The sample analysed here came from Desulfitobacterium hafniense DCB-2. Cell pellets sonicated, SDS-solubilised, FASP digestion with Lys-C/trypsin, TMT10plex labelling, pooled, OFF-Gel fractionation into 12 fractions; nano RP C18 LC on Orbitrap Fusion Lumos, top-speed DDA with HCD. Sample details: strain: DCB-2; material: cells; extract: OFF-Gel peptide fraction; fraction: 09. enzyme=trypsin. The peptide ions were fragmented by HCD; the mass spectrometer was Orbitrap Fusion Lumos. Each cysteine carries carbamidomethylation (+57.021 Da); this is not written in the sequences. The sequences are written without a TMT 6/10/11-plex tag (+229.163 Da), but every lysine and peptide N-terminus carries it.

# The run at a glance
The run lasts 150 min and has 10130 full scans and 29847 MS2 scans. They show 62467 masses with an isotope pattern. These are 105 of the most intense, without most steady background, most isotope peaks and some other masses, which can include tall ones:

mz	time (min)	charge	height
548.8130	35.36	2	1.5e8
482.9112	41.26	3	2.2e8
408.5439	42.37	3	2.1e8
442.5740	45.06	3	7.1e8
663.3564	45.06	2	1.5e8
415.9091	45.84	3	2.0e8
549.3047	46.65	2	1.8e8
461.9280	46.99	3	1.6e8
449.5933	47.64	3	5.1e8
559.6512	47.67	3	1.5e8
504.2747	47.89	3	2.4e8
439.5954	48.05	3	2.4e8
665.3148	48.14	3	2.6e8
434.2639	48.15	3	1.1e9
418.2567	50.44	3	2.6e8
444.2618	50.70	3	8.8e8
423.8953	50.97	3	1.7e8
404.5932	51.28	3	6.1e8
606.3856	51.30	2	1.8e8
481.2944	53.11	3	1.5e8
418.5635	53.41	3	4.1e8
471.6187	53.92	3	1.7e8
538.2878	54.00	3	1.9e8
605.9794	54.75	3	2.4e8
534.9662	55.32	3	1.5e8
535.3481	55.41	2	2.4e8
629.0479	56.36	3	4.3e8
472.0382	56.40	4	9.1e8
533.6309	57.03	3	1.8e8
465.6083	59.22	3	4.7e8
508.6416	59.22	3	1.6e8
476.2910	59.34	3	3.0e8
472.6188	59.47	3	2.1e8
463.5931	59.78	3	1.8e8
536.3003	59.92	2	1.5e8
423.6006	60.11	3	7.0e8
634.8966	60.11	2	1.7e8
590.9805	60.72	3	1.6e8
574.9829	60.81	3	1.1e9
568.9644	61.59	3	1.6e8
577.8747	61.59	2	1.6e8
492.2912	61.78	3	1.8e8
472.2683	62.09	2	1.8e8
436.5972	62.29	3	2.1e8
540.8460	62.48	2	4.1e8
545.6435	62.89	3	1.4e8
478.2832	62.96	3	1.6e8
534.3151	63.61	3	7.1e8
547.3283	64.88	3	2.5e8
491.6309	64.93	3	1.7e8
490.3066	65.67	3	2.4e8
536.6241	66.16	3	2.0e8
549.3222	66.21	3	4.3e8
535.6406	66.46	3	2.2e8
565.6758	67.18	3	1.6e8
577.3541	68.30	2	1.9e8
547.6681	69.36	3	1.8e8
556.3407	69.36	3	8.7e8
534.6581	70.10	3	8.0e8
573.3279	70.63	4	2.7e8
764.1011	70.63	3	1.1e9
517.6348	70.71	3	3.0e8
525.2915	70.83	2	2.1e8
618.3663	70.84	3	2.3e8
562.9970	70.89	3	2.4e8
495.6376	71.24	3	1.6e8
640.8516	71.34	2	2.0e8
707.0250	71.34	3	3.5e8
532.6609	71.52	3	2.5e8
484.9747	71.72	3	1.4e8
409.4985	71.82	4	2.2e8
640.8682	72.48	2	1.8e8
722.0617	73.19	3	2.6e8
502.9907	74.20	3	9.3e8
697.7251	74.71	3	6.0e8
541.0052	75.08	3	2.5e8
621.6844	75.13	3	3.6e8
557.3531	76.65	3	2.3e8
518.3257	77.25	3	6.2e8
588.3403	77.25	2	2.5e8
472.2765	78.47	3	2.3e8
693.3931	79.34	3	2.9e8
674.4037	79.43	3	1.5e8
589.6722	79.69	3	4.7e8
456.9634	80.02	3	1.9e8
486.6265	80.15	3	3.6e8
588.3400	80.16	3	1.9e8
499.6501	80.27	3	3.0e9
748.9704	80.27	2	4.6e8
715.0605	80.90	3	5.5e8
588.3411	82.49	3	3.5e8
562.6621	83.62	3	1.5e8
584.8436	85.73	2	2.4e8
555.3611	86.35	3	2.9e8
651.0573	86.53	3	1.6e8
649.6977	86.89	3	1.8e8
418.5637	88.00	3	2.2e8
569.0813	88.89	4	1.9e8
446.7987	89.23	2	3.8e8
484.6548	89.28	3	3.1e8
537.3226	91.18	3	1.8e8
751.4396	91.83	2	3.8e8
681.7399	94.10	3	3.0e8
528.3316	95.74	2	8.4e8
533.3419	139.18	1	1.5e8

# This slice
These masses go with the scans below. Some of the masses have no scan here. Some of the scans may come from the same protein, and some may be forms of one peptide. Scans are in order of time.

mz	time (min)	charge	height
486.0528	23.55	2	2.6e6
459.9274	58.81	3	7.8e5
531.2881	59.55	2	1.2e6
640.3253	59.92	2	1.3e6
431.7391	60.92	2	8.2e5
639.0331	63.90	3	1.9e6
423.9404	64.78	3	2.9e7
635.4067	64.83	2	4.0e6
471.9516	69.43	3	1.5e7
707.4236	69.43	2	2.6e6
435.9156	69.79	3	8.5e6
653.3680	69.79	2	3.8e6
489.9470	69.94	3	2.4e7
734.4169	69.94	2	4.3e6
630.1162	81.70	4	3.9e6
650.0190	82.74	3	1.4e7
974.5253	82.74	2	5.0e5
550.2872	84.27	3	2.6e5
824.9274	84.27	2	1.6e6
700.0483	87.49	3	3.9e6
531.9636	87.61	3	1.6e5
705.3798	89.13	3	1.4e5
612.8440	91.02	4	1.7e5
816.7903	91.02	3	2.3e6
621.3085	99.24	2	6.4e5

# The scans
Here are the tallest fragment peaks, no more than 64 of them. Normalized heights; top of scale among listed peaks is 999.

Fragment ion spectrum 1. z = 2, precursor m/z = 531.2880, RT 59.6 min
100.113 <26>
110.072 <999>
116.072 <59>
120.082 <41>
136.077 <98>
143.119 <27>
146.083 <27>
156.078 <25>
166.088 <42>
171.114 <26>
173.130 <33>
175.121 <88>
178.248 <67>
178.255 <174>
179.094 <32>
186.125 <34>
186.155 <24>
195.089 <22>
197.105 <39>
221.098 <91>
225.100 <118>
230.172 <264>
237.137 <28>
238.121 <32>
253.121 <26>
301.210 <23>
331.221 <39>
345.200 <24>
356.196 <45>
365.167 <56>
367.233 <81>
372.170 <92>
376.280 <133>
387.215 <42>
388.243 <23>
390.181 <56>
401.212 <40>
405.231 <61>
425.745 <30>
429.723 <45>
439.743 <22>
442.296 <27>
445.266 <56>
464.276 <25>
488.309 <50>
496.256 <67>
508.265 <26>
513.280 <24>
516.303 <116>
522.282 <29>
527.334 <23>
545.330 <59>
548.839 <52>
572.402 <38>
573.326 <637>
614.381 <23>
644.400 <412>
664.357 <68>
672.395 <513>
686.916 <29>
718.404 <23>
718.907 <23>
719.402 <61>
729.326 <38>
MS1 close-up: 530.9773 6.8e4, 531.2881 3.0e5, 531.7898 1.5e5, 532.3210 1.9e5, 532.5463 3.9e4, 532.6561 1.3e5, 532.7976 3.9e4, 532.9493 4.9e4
Leading candidate: TGGAGVHSF (99%)
From: cysteine desulfurase (Dhaf_3910, B8FSD7)
Peak assignments: imm H (110.07), b5 (573.33), b6 (672.40), a6 (644.40), tag ion (230.17), internal HS (225.10), b4 (516.30), y3-H2O (372.17), b7++ (405.23), a5 (545.33), y3 (390.18), b3 (445.27), a4 (488.31), y1 (166.09), imm F (120.08), internal HS-CO (197.11), b1 (331.22), prec-H2O++ (522.28), internal VH (237.14), y2 (253.12), b2 (388.24), b8-H2O++ (439.74)

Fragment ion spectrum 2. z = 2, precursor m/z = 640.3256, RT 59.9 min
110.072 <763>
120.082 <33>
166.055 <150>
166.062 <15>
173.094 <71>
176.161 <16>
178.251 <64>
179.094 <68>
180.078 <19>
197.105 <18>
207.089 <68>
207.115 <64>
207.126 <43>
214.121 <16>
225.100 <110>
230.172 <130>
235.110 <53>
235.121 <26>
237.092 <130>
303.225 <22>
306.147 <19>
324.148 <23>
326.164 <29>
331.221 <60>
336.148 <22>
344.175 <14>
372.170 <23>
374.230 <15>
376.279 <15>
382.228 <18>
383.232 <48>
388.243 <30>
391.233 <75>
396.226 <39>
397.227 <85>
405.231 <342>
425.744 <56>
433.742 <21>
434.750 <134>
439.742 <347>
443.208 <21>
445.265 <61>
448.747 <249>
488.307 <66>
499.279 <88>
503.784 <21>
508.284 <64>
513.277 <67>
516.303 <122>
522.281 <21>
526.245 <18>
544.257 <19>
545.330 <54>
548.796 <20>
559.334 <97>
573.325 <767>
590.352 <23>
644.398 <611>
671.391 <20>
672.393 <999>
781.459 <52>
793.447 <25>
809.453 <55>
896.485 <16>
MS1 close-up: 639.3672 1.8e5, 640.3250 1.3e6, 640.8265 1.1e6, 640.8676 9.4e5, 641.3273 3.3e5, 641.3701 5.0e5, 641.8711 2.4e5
Relative to scan 1, this peptide measures about 218.08 Da heavier. The peaks in common include scan 1's b1, b2, b3, b4, b5, b6 and b7++.
Leading candidate: TGGAGVHSFAM(+15.99) (99%)
From: cysteine desulfurase (Dhaf_3910, B8FSD7)
Peak assignments: b6 (672.39), b5 (573.33), imm H (110.07), a6 (644.40), b8-H2O++ (439.74), b7++ (405.23), b8++ (448.75), y1 (166.06), y2 (237.09), tag ion (230.17), b4 (516.30), internal HS (225.10), y2-CH4SO (173.09), internal HS-H2O (207.09), b9-H2O++ (513.28), a4 (488.31), internal SF-CO (207.12), b3 (445.27), b1 (331.22), b7 (809.45), a5 (545.33), internal SF (235.11), a7 (781.46), b7-H2O++ (396.23), imm F (120.08), b2 (388.24), internal HSF (372.17), a1 (303.23), internal HSFA (443.21), b9++ (522.28), b10-H2O++ (548.80), y5-CH4SO (544.26), internal SFA (306.15), internal HS-CO (197.11), b8 (896.49)

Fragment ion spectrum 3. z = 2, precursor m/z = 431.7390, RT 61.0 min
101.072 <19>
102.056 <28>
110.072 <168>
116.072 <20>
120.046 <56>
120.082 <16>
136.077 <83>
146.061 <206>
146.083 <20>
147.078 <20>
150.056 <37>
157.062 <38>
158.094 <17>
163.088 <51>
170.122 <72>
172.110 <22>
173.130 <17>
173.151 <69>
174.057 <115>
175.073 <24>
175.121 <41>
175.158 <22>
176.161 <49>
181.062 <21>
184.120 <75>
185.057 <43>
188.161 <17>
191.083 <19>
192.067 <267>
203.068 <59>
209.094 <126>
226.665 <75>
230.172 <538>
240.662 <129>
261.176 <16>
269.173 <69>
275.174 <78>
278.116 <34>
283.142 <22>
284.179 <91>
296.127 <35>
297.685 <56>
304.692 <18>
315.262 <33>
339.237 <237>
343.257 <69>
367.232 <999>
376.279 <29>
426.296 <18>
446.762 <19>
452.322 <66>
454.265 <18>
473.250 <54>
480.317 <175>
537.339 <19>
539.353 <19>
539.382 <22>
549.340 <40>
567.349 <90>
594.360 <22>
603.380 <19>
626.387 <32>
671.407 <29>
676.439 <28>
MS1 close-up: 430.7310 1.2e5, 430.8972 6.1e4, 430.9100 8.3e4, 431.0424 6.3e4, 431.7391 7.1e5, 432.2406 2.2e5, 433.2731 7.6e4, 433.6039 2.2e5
Leading candidate: no reliable match

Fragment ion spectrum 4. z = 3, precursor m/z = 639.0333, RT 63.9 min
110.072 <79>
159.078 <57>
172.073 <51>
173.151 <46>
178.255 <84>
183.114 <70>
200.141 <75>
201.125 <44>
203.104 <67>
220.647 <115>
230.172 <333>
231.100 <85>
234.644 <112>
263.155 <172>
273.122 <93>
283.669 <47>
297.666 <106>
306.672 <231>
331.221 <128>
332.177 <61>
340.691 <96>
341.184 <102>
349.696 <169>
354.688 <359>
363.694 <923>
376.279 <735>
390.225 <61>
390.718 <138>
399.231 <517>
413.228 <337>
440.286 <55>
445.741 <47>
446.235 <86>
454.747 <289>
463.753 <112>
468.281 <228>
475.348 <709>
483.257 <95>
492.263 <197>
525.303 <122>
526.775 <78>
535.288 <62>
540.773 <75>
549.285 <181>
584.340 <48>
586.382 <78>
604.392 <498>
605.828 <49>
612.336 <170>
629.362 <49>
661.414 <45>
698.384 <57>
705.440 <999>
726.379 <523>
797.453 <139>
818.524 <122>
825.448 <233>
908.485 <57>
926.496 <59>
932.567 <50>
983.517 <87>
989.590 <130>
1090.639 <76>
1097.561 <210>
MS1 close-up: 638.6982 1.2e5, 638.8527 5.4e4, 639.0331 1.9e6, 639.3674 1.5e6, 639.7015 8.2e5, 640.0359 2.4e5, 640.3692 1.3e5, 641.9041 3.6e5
Leading candidate: THGSNVTGNITEVK (99%)
From: cysteine desulfurase (Dhaf_3910, B8FSD7)
Peak assignments: y4 (705.44), b5++ (363.69), y1 (376.28), y2 (475.35), b5 (726.38), y3 (604.39), b5-H2O++ (354.69), b6++ (413.23), tag ion (230.17), b7-H2O++ (454.75), b6 (825.45), b4++ (306.67), b2 (468.28), b9 (1097.56), b8++ (492.26), b9++ (549.29), b3++ (263.16), b4 (612.34), a6 (797.45), y7 (989.59), b1 (331.22), b3 (525.30), y5 (818.52), b7++ (463.75), b2++ (234.64), b4-H2O++ (297.67), b8-H2O++ (483.26), internal TGN (273.12), b8 (983.52), internal TE (231.10), imm H (110.07), y3-H2O (586.38), y8 (1090.64), b9-NH3++ (540.77), internal VT-H2O (183.11), internal TE-CO (203.10), b7 (926.50), a5 (698.38), b7-H2O (908.49), internal TG (159.08), a2 (440.29), internal GN (172.07), y6 (932.57), b10++ (605.83), a4 (584.34), internal VT (201.13)

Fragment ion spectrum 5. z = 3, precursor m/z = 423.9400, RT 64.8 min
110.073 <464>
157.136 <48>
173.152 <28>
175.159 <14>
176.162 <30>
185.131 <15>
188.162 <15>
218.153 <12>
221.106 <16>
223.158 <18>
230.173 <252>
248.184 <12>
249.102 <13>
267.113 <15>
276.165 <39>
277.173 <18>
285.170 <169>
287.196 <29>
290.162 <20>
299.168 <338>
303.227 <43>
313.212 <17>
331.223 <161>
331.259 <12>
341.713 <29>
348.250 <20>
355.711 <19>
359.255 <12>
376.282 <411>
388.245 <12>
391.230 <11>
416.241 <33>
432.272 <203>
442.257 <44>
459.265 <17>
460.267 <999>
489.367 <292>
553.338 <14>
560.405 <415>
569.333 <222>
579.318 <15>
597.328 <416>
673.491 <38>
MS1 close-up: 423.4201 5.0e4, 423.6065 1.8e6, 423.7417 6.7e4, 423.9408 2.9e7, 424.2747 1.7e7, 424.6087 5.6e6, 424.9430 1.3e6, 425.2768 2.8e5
Leading candidate: TEHIALK (99%)
From: Probable septum site-determining protein MinC (minC, B8FUT2)
Peak assignments: b2 (460.27), imm H (110.07), b3 (597.33), y3 (560.41), y1 (376.28), b3++ (299.17), y2 (489.37), tag ion (230.17), a3 (569.33), a2 (432.27), b1 (331.22), internal IA-CO (157.14), b2-H2O (442.26), a1 (303.23), y4 (673.49), b3-H2O++ (290.16), b4++ (355.71), internal IA (185.13), b3-H2O (579.32), internal EH (267.11), internal EH-H2O (249.10), y1-NH3 (359.26), b5++ (391.23)

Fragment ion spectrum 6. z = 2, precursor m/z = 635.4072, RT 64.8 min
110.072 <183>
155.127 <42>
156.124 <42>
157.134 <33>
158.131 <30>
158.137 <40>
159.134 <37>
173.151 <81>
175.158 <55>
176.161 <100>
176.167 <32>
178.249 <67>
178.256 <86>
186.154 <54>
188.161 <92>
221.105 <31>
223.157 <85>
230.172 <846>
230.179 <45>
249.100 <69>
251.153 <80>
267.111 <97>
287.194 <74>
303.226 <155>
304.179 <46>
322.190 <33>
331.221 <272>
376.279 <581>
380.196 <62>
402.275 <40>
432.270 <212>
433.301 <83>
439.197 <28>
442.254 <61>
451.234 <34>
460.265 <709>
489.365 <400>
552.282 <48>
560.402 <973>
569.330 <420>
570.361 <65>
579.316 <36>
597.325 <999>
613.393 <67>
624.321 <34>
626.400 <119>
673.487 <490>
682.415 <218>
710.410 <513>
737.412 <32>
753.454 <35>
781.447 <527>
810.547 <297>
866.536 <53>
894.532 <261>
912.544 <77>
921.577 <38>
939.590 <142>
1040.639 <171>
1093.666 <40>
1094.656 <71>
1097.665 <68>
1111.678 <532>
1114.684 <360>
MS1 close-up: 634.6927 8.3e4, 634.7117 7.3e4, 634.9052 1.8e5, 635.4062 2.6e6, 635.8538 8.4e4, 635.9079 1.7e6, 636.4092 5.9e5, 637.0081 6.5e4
The same neutral mass as scan 5, in a different charge state and at about the same time. Recurring here: that scan's b1, b2, b3, y1, y2, y3 and y4.
Leading candidate: TEHIALK (99%)
From: Probable septum site-determining protein MinC (minC, B8FUT2)
Peak assignments: b3 (597.33), y3 (560.40), tag ion (230.17), b2 (460.27), y1 (376.28), b5 (781.45), b4 (710.41), y4 (673.49), a3 (569.33), y2 (489.37), y5 (810.55), b1 (331.22), b6 (894.53), a4 (682.42), a2 (432.27), imm H (110.07), a1 (303.23), y6 (939.59), prec-H2O++ (626.40), internal EH (267.11), internal HI-CO (223.16), internal HI (251.15), internal EH-H2O (249.10), internal EHI (380.20), b2-H2O (442.25), a6 (866.54), y6-H2O (921.58), b3-H2O (579.32), a5 (753.45), internal EHIA (451.23), internal HIA (322.19)

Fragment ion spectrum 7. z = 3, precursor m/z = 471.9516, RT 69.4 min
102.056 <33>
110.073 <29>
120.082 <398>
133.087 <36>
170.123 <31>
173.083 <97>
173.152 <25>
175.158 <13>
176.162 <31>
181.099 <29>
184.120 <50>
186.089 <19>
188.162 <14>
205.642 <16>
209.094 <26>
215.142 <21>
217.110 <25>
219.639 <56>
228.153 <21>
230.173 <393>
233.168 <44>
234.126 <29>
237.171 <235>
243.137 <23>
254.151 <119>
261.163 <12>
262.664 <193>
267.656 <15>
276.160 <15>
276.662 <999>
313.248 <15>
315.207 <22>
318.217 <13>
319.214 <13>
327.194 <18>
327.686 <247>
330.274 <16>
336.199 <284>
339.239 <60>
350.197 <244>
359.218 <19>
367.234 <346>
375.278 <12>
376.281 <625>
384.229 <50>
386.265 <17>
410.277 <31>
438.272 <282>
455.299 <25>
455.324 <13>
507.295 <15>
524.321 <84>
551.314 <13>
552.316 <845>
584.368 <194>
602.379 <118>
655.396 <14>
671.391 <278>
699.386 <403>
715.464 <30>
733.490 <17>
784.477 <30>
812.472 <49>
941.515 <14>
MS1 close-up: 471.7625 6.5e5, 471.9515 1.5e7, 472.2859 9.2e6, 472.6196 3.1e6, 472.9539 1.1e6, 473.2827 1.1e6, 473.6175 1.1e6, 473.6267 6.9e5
Leading candidate: HANFLEPK (99%)
From: Gamma-glutamyltransferase (Dhaf_3867, B8FS95)
Peak assignments: b3++ (276.66), b3 (552.32), y1 (376.28), b4 (699.39), imm F (120.08), tag ion (230.17), b1 (367.23), b2 (438.27), a4 (671.39), b4++ (350.20), y2++ (237.17), y3-H2O (584.37), y3 (602.38), a3 (524.32), a1 (339.24), b2++ (219.64), b1++ (184.12), b5 (812.47), internal FL-CO (233.17), imm E (102.06), a2 (410.28), a5 (784.48), y4 (715.46), imm H (110.07), internal LE (243.14), internal LE-CO (215.14), internal AN (186.09), b3-H2O++ (267.66), b6 (941.52), y2-H2O (455.32), internal FL (261.16)

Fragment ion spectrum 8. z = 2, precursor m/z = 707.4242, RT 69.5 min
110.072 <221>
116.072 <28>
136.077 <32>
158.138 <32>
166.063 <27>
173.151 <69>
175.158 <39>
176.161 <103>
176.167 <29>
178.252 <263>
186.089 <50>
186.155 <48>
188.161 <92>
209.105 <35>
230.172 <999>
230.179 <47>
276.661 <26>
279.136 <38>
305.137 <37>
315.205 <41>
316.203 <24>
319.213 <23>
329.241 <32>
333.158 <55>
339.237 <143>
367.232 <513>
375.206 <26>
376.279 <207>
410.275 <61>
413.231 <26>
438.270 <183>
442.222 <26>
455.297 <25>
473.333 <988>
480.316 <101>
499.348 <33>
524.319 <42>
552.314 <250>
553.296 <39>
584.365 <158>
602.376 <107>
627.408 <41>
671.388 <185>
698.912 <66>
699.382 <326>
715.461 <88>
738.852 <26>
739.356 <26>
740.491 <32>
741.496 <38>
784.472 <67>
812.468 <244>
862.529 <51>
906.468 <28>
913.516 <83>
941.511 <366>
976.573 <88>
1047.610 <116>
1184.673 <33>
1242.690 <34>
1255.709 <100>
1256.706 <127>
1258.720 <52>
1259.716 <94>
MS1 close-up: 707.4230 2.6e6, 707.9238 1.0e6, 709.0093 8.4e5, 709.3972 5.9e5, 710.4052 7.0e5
The same neutral mass as scan 7, at another charge and at about the same time. Shared peaks include that scan's b2, b3, b4, b5, b6, y1, y3 and y4.
Leading candidate: HANFLEPK (99%)
From: Gamma-glutamyltransferase (Dhaf_3867, B8FS95)
Peak assignments: tag ion (230.17), y2 (473.33), b1 (367.23), b6 (941.51), b4 (699.38), b3 (552.31), b5 (812.47), imm H (110.07), y1 (376.28), a4 (671.39), b2 (438.27), y3-H2O (584.37), a1 (339.24), y7 (1047.61), y3 (602.38), y6 (976.57), y4 (715.46), a6 (913.52), a5 (784.47), prec-NH3++ (698.91), a2 (410.28), internal ANF (333.16), y5 (862.53), internal AN (186.09), a3 (524.32), internal NFL (375.21)

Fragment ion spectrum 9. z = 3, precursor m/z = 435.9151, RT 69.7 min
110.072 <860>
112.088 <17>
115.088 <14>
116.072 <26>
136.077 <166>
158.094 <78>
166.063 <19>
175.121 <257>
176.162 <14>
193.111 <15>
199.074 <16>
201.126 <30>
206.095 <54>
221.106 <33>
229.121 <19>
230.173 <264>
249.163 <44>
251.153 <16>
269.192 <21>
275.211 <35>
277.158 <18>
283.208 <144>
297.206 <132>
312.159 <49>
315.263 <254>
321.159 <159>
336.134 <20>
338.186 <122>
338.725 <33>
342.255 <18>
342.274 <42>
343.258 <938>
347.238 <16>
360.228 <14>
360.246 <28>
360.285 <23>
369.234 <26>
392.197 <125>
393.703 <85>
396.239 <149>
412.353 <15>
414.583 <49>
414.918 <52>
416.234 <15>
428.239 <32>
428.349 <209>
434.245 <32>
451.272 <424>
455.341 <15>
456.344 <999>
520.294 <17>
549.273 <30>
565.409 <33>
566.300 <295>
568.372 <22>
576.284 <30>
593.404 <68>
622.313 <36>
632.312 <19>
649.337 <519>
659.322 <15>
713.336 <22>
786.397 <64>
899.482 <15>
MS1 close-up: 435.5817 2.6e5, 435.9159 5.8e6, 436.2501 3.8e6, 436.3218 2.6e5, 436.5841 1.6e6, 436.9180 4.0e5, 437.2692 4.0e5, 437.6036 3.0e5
Leading candidate: LIHM(+15.99)DLYR (99%)
From: tRNA threonylcarbamoyladenosine biosynthesis protein TsaE (Dhaf_1390, B8G2C8)
Peak assignments: b2 (456.34), b1 (343.26), imm H (110.07), y5-CH4SO (649.34), y3 (451.27), y4 (566.30), tag ion (230.17), y1 (175.12), a1 (315.26), a2 (428.35), imm Y (136.08), y2-NH3 (321.16), b3++ (297.21), y2 (338.19), y1-NH3 (158.09), b3 (593.40), y6-CH4SO (786.40), prec-CH4SO+++ isotope (414.92), prec-CH4SO+++ (414.58), internal LY-CO (249.16), a3 (565.41), b5++ (428.24), y3-NH3 (434.25), internal DL-CO (201.13), y4-NH3 (549.27), y5 (713.34), internal DL (229.12), internal LY (277.16), imm R-NH3 (112.09), internal IH (251.15), y7-CH4SO (899.48)

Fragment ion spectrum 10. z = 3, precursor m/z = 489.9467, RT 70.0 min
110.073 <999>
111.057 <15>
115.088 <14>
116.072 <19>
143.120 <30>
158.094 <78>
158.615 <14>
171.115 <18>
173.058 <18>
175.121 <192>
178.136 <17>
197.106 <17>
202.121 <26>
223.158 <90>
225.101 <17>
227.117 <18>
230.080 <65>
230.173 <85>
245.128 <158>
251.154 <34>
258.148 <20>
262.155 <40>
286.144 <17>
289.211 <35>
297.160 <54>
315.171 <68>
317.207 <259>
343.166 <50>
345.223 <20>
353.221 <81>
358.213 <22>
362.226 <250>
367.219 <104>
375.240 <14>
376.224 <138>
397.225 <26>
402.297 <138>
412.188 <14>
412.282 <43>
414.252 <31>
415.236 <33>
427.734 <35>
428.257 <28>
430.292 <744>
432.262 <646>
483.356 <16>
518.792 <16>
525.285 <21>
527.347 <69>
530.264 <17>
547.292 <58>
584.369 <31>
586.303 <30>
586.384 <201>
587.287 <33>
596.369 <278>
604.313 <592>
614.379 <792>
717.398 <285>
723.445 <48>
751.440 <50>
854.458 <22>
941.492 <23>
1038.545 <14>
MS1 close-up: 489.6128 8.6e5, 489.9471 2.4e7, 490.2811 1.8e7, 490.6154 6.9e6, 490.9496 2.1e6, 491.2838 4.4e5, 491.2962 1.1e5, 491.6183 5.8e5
Leading candidate: SLPSHIGDGLSR (99%)
From: Gamma-glutamyltransferase (Dhaf_3867, B8FS95)
Peak assignments: imm H (110.07), b4 (614.38), b2 (430.29), y4 (432.26), y6 (604.31), y7 (717.40), b4-H2O (596.37), b1 (317.21), a4 (586.38), y1 (175.12), y2-NH3 (245.13), a2 (402.30), b5++ (376.22), b5-H2O++ (367.22), internal HI-CO (223.16), tag ion (230.17), y1-NH3 (158.09), b3 (527.35), internal GDG (230.08), y5 (547.29), internal IGDG (343.17), b5 (751.44), a5 (723.45), b2-H2O (412.28), y2 (262.16), a1 (289.21), y8++ (427.73), internal HI (251.15), y4-NH3 (415.24), y6-NH3 (587.29), y4-H2O (414.25), y6-H2O (586.30), internal IG-CO (143.12), y9 (941.49), y8 (854.46), y3-NH3 (358.21), internal GLS (258.15), internal IG (171.12), internal GD (173.06), internal SH-CO (197.11), internal SH (225.10), internal IGD (286.14), y5-NH3 (530.26), b8++ (518.79), y3 (375.24), y10 (1038.55)

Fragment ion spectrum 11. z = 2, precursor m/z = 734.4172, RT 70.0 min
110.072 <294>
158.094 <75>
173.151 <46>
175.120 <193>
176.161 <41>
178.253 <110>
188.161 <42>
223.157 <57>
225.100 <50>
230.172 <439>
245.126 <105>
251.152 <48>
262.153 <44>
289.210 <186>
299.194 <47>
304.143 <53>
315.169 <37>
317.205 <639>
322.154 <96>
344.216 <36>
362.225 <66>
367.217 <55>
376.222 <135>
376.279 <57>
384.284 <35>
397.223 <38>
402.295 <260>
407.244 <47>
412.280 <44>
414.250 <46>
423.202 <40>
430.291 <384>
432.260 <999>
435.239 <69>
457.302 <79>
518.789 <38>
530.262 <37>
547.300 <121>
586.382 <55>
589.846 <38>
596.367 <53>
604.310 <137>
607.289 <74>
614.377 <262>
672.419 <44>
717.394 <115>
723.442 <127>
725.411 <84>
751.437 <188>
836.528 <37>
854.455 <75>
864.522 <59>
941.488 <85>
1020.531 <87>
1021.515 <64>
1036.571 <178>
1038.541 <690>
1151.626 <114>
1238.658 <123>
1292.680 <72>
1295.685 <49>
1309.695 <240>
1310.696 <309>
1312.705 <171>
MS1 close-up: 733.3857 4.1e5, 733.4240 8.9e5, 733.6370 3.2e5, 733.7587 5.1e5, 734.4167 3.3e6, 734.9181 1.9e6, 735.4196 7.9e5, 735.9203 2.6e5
The same neutral mass as scan 10, at another charge and at about the same time. Recurring here: scan 10's y1, y2, y4, y6, y7, y8, y9 and y10.
Leading candidate: SLPSHIGDGLSR (99%)
From: Gamma-glutamyltransferase (Dhaf_3867, B8FS95)
Peak assignments: y4 (432.26), y10 (1038.54), b1 (317.21), tag ion (230.17), b2 (430.29), imm H (110.07), b4 (614.38), a2 (402.30), y1 (175.12), b5 (751.44), a1 (289.21), b8 (1036.57), y6 (604.31), a5 (723.44), b9++ (547.30), y7 (717.39), y11 (1151.63), y2-NH3 (245.13), internal PSH (322.15), y10-H2O (1020.53), y9 (941.49), prec-H2O++ (725.41), y8 (854.46), y1-NH3 (158.09), internal PSHIGD (607.29), internal LPSH (435.24), y10-NH3 (1021.52), b6 (864.52), internal HI-CO (223.16), a4 (586.38), internal PSH-H2O (304.14), b4-H2O (596.37), internal SH (225.10), internal HI (251.15), y4-H2O (414.25), b2-H2O (412.28), y2 (262.15), internal HIGD (423.20), b8++ (518.79), y5-NH3 (530.26), a6 (836.53)

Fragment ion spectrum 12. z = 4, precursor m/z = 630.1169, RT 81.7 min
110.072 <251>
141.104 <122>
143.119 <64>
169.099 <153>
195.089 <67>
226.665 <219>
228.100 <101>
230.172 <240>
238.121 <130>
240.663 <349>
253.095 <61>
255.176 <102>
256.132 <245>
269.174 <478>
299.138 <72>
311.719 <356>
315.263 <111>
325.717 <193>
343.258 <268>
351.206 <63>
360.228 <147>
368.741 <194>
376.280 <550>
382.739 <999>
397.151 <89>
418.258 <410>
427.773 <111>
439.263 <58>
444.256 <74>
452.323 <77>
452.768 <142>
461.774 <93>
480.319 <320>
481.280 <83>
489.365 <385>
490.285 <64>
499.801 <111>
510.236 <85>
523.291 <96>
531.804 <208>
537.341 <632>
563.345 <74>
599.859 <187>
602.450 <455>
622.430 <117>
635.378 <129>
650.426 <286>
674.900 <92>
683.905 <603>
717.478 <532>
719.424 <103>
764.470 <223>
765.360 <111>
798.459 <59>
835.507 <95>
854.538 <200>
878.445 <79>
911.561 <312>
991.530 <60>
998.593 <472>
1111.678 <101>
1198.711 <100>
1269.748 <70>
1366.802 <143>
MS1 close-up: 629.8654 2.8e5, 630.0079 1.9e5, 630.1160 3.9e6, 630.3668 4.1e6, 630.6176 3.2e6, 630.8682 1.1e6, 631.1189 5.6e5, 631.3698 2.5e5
Leading candidate: LHGLNASGTAPASLSGHDLIK (99%)
From: Gamma-glutamyltransferase (Dhaf_3867, B8FS95)
Peak assignments: b5++ (382.74), b3 (537.34), y11++ (683.91), y1 (376.28), y4 (717.48), b3++ (269.17), y7 (998.59), y3 (602.45), b6++ (418.26), y2 (489.37), b2++ (240.66), b2 (480.32), y6 (911.56), b4 (650.43), b1 (343.26), imm H (110.07), internal PAS (256.13), tag ion (230.17), b5 (764.47), b9-H2O++ (531.80), y5 (854.54), b4++ (325.72), y9++ (599.86), internal AP (169.10), y11 (1366.80), b7-H2O++ (452.77), internal PAS-H2O (238.12), y10++ (635.38), internal AP-CO (141.10), a4 (622.43), y7++ (499.80), a1 (315.26), y5++ (427.77), y12++ (719.42), y8 (1111.68), y9 (1198.71), b6 (835.51), b7++ (461.77), y11-H2O++ (674.90), internal SGHD (397.15), b8-H2O++ (481.28), a2 (452.32), y10 (1269.75), internal HG (195.09), b8++ (490.29), internal HD (253.10), y14++ (798.46)

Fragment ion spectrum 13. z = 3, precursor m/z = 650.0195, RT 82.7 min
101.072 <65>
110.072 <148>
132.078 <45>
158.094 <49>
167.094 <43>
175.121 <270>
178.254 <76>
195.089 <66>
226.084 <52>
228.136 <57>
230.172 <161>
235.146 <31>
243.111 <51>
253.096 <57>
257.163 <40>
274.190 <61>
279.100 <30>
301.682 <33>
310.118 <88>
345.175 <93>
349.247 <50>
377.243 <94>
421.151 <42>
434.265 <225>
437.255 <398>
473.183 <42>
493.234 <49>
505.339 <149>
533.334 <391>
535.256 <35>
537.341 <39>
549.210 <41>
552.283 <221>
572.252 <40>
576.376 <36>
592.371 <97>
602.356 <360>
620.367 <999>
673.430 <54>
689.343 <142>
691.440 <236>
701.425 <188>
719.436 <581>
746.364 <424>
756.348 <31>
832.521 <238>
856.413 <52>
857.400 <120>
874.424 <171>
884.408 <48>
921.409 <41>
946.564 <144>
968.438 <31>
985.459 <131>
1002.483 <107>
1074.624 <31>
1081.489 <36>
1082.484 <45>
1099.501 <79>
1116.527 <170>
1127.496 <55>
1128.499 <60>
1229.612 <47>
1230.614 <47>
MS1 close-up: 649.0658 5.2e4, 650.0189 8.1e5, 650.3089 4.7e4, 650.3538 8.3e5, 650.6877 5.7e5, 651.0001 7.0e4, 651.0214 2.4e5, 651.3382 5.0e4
Leading candidate: FGVSVLNQQGHDYVR (99%)
From: Flavin reductase domain protein FMN-binding (Dhaf_2394, B8FTI9)
Peak assignments: b4 (620.37), b5 (719.44), y6 (746.36), y3 (437.26), b3 (533.33), b4-H2O (602.36), y1 (175.12), b6 (832.52), a5 (691.44), b2 (434.27), y4 (552.28), b5-H2O (701.43), y7 (874.42), y9 (1116.53), tag ion (230.17), a3 (505.34), imm H (110.07), b7 (946.56), y5 (689.34), y8-NH3 (985.46), y7-NH3 (857.40), y8 (1002.48), a4 (592.37), b1 (377.24), y5++ (345.18), internal GHD (310.12), y9-NH3 (1099.50), internal GH (195.09), imm Q (101.07), y2 (274.19), internal HD (253.10), internal LN (228.14), y7-H2O (856.41), internal NQ (243.11), a1 (349.25), y1-NH3 (158.09), y8-NH3++ (493.23), y10 isotope (1230.61), y10 (1229.61), internal GH-CO (167.09), internal GHDY (473.18), y2-NH3 (257.16), y4-NH3 (535.26), b8 (1074.62), internal DY (279.10)

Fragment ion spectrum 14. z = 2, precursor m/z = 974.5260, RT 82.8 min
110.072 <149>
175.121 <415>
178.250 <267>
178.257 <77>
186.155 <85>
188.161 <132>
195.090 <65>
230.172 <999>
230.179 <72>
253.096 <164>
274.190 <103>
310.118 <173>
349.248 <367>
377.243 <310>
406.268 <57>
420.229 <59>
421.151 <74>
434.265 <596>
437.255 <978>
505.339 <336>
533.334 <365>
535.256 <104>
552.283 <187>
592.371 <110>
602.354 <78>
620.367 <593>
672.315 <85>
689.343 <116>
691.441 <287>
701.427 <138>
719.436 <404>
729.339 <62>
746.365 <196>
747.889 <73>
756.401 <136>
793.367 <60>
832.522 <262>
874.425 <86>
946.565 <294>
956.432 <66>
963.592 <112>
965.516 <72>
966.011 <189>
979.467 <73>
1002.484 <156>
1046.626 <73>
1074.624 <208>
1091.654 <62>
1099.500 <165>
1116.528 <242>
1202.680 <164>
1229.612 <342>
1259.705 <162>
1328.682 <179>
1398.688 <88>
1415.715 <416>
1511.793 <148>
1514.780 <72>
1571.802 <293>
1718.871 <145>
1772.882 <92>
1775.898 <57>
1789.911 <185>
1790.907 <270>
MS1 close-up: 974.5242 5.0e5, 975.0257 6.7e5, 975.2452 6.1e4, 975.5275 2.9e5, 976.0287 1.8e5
The same neutral mass as scan 13, in a different charge state and at about the same time. Recurring here: that scan's y3, y4, y5, y6, y7, y8, y9 and y10.
Leading candidate: FGVSVLNQQGHDYVR (99%)
From: Flavin reductase domain protein FMN-binding (Dhaf_2394, B8FTI9)
Peak assignments: tag ion (230.17), y3 (437.26), b2 (434.27), b4 (620.37), y12 (1415.72), y1 (175.12), b5 (719.44), a1 (349.25), b3 (533.33), y10 (1229.61), a3 (505.34), b1 (377.24), b7 (946.57), y14 (1571.80), a5 (691.44), b6 (832.52), y9 (1116.53), b8 (1074.62), y6 (746.37), prec-NH3++ (966.01), y4 (552.28), y11 (1328.68), internal GHD (310.12), y9-NH3 (1099.50), internal HD (253.10), b9 (1202.68), b10 (1259.71), y8 (1002.48), imm H (110.07), b12 (1511.79), b5-H2O (701.43), b12++ (756.40), y5 (689.34), a4 (592.37), y4-NH3 (535.26), y2 (274.19), y12-NH3 (1398.69), y7 (874.43), y5-NH3 (672.32), b4-H2O (602.35), b12-NH3++ (747.89), a8 (1046.63), prec-H2O++ (965.52), y13 (1514.78), internal GH (195.09), y6-NH3 (729.34), y3-NH3 (420.23), a2 (406.27)

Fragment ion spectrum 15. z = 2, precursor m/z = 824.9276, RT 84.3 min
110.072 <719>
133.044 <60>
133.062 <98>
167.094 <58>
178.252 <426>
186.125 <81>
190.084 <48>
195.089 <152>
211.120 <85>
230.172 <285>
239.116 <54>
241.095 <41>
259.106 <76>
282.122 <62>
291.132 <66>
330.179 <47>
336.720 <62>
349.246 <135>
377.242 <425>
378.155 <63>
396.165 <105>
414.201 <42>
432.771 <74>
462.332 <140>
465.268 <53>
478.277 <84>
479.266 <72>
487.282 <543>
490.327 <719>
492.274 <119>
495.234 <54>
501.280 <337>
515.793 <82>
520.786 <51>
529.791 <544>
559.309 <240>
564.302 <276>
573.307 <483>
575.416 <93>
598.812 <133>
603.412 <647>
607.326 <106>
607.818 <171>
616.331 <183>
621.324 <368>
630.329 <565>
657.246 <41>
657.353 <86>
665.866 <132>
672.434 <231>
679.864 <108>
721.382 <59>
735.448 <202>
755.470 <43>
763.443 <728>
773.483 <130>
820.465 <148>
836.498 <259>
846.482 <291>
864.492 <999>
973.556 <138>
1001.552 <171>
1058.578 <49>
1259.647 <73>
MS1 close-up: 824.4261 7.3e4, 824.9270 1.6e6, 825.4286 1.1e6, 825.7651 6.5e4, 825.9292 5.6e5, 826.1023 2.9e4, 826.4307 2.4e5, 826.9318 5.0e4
Leading candidate: FLICTHGSNVTGN (99%)
From: cysteine desulfurase (Dhaf_3910, B8FSD7)
Peak assignments: b5 (864.49), b4 (763.44), imm H (110.07), b2 (490.33), b3 (603.41), b9++ (630.33), b7++ (529.79), b8++ (573.31), b1 (377.24), b9-H2O++ (621.32), b6++ (501.28), b5-H2O (846.48), tag ion (230.17), b8-H2O++ (564.30), a5 (836.50), a4 (735.45), b6 (1001.55), internal HG (195.09), a2 (462.33), a6 (973.56), a1 (349.25), b6-H2O++ (492.27), b10++ (679.86), internal HGSN (396.17), y1 (133.06), a3 (575.42), internal TH-CO (211.12), internal GSN (259.11), b9 (1259.65), y3 (291.13), internal HGS (282.12), imm C(cam) (133.04), b11-H2O++ (721.38), internal HG-CO (167.09), internal TH (239.12), b7-H2O++ (520.79), b7 (1058.58), y2 (190.08), internal GSN-H2O (241.10)

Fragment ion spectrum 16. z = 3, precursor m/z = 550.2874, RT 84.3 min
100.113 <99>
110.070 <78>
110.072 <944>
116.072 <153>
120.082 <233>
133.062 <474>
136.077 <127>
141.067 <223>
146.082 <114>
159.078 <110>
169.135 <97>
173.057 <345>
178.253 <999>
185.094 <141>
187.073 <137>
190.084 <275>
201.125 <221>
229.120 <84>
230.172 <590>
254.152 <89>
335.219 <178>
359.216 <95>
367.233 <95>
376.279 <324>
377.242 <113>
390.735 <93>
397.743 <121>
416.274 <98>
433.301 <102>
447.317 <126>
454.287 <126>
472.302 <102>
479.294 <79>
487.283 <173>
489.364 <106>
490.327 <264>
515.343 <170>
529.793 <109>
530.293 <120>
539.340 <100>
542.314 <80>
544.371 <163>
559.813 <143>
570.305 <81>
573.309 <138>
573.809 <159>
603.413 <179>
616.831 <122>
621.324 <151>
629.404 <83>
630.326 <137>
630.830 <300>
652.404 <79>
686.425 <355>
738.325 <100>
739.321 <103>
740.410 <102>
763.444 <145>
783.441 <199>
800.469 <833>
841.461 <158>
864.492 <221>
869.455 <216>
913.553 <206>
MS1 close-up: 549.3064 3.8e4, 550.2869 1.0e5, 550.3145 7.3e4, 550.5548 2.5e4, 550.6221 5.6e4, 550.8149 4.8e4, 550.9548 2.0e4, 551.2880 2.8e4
Same neutral mass as scan 15, at another charge and at about the same time. Recurring here: that scan's b3, b4, b5, b7++, b8++, b9++, y1 and y2.
Leading candidate: FLICTHGSNVTGN (99%)
From: cysteine desulfurase (Dhaf_3910, B8FSD7)
Peak assignments: imm H (110.07), tag ion (230.17), y1 (133.06), y2-NH3 (173.06), y2 (190.08), b2 (490.33), imm F (120.08), b5 (864.49), b3 (603.41), b8++ isotope (573.81), b9-H2O++ (621.32), b4 (763.44), b8++ (573.31), b9++ (630.33), b7++ isotope (530.29), b1 (377.24), b7++ (529.79)

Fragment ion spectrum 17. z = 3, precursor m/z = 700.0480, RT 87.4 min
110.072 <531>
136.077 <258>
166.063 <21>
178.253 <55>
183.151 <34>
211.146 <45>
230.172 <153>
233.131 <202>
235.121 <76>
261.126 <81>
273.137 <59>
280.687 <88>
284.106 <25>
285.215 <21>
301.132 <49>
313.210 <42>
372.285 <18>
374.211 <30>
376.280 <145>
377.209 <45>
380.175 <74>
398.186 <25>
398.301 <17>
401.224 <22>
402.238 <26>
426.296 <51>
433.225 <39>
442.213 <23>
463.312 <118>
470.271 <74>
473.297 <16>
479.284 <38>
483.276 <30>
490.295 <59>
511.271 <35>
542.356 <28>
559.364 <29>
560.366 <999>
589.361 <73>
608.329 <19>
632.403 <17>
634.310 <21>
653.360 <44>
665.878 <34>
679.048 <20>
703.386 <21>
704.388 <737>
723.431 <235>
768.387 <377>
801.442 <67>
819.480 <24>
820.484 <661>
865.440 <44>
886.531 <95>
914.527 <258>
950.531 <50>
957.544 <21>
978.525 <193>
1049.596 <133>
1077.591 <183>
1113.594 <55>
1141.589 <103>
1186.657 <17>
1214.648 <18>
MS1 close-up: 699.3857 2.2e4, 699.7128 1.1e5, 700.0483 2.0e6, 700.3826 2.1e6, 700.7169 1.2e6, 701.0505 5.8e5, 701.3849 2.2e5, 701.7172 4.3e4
Leading candidate: M(+15.99)LYDPLYHPYPSK (99%)
From: Gamma-glutamyltransferase (Dhaf_3867, B8FS95)
Peak assignments: y3 (560.37), b4-CH4SO (704.39), y5 (820.48), imm H (110.07), b4 (768.39), imm Y (136.08), b6-CH4SO (914.53), y4 (723.43), internal PY-CO (233.13), b6 (978.53), b7-CH4SO (1077.59), tag ion (230.17), y1 (376.28), y2 (463.31), b7 (1141.59), y3++ (280.69), internal PY (261.13), internal HP (235.12), y6-H2O++ (470.27), b3-CH4SO (589.36), b5-CH4SO (801.44), b2 (490.30), internal YH-CO (273.14), a7 (1113.59), b2-CH4SO (426.30), a6 (950.53), internal YH (301.13), b1 (377.21), internal PL (211.15), b5 (865.44), b3 (653.36), internal PLYH (511.27), y9++ (665.88), internal PL-CO (183.15), internal PLY (374.21), y3-H2O (542.36), internal YHP (398.19), y6 (957.54), internal PLYHP (608.33), b8-CH4SO (1214.65)

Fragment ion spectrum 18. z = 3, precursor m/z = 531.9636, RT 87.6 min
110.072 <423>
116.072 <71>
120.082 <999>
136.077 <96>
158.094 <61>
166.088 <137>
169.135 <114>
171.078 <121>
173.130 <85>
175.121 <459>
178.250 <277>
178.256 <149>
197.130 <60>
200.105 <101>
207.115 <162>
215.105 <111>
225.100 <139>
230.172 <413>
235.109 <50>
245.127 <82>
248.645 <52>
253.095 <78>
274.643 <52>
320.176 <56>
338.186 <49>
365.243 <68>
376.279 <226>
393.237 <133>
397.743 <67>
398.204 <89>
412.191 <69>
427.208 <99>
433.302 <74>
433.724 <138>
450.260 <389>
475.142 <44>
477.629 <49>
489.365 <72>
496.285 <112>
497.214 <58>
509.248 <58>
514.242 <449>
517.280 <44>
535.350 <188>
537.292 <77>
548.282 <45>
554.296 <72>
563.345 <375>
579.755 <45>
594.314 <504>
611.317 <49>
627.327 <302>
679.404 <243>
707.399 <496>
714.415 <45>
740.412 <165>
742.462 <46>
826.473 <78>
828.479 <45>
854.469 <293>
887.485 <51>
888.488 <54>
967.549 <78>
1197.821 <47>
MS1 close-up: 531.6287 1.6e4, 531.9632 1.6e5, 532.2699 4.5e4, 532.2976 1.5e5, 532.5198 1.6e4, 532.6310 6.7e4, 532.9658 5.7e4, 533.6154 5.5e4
Leading candidate: YSGGLFLISHDR (98%)
From: ABC transporter related (Dhaf_1085, B8FZS1)
Peak assignments: imm F (120.08), b4 (594.31), b5 (707.40), y1 (175.12), y4 (514.24), imm H (110.07), tag ion (230.17), y5 (627.33), b6 (854.47), a5 (679.40), y6 (740.41), internal SH (225.10), b1 (393.24), y3 (427.21), imm Y (136.08), internal HD (253.10), a6 (826.47), b7 (967.55), b3 (537.29), a1 (365.24), y1-NH3 (158.09), y4-NH3 (497.21), internal ISH-H2O (320.18), y7 isotope (888.49), y7 (887.49), internal ISH (338.19)

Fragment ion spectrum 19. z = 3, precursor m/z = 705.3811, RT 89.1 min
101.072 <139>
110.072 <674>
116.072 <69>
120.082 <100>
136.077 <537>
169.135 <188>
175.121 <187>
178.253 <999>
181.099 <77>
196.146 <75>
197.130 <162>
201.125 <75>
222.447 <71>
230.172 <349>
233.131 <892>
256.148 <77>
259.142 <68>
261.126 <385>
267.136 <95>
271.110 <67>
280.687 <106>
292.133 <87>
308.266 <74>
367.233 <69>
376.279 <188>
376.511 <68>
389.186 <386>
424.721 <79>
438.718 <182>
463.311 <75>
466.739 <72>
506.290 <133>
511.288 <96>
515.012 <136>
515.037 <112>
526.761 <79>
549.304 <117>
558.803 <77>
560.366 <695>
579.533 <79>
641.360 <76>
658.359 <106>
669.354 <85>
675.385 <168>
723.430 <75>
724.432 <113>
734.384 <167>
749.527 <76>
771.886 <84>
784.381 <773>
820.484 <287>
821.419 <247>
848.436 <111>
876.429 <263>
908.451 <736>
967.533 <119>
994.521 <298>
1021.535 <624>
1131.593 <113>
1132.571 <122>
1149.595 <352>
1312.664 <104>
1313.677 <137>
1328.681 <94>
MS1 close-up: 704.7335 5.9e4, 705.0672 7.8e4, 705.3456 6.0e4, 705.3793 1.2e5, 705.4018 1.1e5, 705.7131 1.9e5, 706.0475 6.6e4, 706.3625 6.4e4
Compared with scan 17, this peptide measures about 16.00 Da heavier. The peaks in common include that scan's y1, y2, y3, y3++, y4 and y5. Moved by the same mass: that scan's b2 to 506.29, b3 to 669.35, b4 to 784.38, b6 to 994.52.
Leading candidate: M(+31.99)LYDPLYHPYPSK (85%)
From: Gamma-glutamyltransferase (Dhaf_3867, B8FS95)
Peak assignments: b4 (784.38), y3 (560.37), imm H (110.07), imm Y (136.08), tag ion (230.17), b6 (994.52), y5 (820.48), y1 (376.28), b2 (506.29), y3++ (280.69), b3 (669.35), a3 (641.36), y2 (463.31), y4 (723.43)

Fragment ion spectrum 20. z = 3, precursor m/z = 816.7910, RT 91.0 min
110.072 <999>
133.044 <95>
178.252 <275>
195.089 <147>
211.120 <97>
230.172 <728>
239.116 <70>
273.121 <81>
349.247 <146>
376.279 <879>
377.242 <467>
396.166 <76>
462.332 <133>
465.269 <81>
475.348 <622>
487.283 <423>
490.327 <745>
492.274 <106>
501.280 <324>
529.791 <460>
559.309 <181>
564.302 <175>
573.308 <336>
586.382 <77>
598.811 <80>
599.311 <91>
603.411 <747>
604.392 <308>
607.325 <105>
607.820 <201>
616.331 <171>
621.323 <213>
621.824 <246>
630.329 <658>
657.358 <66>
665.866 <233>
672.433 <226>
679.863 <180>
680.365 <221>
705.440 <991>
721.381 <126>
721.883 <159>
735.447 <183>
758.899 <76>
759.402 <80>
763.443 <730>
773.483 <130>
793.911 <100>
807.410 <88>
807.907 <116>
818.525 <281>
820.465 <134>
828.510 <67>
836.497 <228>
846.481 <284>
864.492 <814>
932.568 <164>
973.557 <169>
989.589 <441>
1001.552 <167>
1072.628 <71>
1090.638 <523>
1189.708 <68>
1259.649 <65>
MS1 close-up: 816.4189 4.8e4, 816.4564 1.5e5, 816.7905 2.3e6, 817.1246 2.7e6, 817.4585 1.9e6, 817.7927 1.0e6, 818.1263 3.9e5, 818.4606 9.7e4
Against scan 4, this peptide measures about 533.27 Da heavier. Recurring here: that scan's y1, y2, y3, y4, y5, y6, y7 and y8. Moved by the same mass, divided by the ion's charge: that scan's b1 to 864.49 (b5 here), b2 to 1001.55 (b6 here), b2++ to 501.28 (b6++ here), b3++ to 529.79 (b7++ here), b4++ to 573.31 (b8++ here).
Leading candidate: FLICTHGSNVTGNITEVK (99%)
From: cysteine desulfurase (Dhaf_3910, B8FSD7)
Peak assignments: imm H (110.07), y4 (705.44), y1 (376.28), b5 (864.49), b3 (603.41), b2 (490.33), b4 (763.44), tag ion (230.17), b9++ (630.33), y2 (475.35), y8 (1090.64), b1 (377.24), b7++ (529.79), y7 (989.59), b8++ (573.31), b6++ (501.28), y3 (604.39), b5-H2O (846.48), y5 (818.53), b9-H2O++ isotope (621.82), a5 (836.50), b10++ isotope (680.37), b9-H2O++ (621.32), a4 (735.45), b10++ (679.86), b8-H2O++ (564.30), a6 (973.56), b6 (1001.55), y6 (932.57), b11-H2O++ isotope (721.88), internal HG (195.09), a1 (349.25), a2 (462.33), b11-H2O++ (721.38), b13-NH3++ isotope (807.91), b6-H2O++ (492.27), internal TH-CO (211.12), imm C(cam) (133.04), b13-NH3++ (807.41), internal TGN (273.12), b12++ isotope (759.40), y3-H2O (586.38), b12++ (758.90), internal HGSN (396.17), y8-H2O (1072.63), internal TH (239.12), y9 (1189.71), b9 (1259.65)

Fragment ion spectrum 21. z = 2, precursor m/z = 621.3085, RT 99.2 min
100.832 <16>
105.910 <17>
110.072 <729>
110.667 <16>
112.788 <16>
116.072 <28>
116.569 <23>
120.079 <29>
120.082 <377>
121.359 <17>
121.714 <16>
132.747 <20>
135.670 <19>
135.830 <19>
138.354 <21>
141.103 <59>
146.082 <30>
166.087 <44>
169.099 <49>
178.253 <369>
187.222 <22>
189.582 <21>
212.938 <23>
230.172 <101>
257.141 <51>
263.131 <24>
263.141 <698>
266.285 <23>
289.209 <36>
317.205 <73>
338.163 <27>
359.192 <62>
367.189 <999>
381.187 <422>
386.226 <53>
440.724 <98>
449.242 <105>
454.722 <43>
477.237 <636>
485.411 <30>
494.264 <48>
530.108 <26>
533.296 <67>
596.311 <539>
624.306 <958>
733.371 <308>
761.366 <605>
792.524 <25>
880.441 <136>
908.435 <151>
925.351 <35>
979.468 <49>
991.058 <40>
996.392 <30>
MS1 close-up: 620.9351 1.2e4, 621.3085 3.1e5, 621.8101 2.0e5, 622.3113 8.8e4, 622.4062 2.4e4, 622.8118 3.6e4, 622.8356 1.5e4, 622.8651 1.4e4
Leading candidate: SCFHFAPF (99%)
From: ABC transporter related (Dhaf_4465, B8FVR6)
Peak assignments: b3 (624.31), imm H (110.07), y2 (263.14), b2 (477.24), b4 (761.37), a3 (596.31), b4++ (381.19), imm F (120.08), a4 (733.37), b5 (908.44), a5 (880.44), a2 (449.24), tag ion (230.17), b1 (317.21), internal AP-CO (141.10), b6 (979.47), internal AP (169.10), y1 (166.09), b5++ (454.72), a1 (289.21)

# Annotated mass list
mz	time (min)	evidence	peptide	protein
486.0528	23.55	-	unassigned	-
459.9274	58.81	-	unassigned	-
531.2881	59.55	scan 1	TGGAGVHSF	cysteine desulfurase (B8FSD7)
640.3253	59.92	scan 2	TGGAGVHSFAM(+15.99)	cysteine desulfurase (B8FSD7)
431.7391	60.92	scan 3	unassigned	-
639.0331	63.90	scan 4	THGSNVTGNITEVK	cysteine desulfurase (B8FSD7)
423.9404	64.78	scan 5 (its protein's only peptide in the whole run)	TEHIALK	minC (rests on one peptide)
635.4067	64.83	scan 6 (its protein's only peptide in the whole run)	TEHIALK	minC (rests on one peptide)
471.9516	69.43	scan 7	HANFLEPK	Gamma-glutamyltransferase (B8FS95)
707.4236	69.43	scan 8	HANFLEPK	Gamma-glutamyltransferase (B8FS95)
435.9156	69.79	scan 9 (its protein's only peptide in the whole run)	LIHM(+15.99)DLYR	tRNA threonylcarbamoyladenosine biosynthesis protein TsaE (B8G2C8) (rests on one peptide)
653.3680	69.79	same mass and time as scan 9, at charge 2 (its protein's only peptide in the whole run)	LIHM(+15.99)DLYR	tRNA threonylcarbamoyladenosine biosynthesis protein TsaE (B8G2C8) (rests on one peptide)
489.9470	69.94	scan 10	SLPSHIGDGLSR	Gamma-glutamyltransferase (B8FS95)
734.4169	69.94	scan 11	SLPSHIGDGLSR	Gamma-glutamyltransferase (B8FS95)
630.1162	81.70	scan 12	LHGLNASGTAPASLSGHDLIK	Gamma-glutamyltransferase (B8FS95)
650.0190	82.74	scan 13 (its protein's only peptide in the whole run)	FGVSVLNQQGHDYVR	Flavin reductase domain protein FMN-binding (B8FTI9) (rests on one peptide)
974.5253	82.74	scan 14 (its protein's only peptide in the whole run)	FGVSVLNQQGHDYVR	Flavin reductase domain protein FMN-binding (B8FTI9) (rests on one peptide)
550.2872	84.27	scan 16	FLICTHGSNVTGN	cysteine desulfurase (B8FSD7)
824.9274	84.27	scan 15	FLICTHGSNVTGN	cysteine desulfurase (B8FSD7)
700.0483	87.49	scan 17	M(+15.99)LYDPLYHPYPSK	Gamma-glutamyltransferase (B8FS95)
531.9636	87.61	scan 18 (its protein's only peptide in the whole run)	YSGGLFLISHDR	ABC transporter related (B8FZS1) (rests on one peptide)
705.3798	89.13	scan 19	M(+31.99)LYDPLYHPYPSK	Gamma-glutamyltransferase (B8FS95)
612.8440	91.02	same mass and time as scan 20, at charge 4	FLICTHGSNVTGNITEVK	cysteine desulfurase (B8FSD7)
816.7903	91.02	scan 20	FLICTHGSNVTGNITEVK	cysteine desulfurase (B8FSD7)
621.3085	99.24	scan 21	SCFHFAPF	ABC transporter related (B8FVR6)

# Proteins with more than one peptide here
- Scans 1, 2, 4, 15, 16 and 20: 5 peptides of cysteine desulfurase (Dhaf_3910, B8FSD7). These scans cover residues 136-153 and 217-227 of its 376 residues.
- Scans 7, 8, 10, 11, 12, 17 and 19: 4 peptides of Gamma-glutamyltransferase (Dhaf_3867, B8FS95). These scans cover residues 1-13, 80-100, 404-411 and 481-492 of its 535 residues.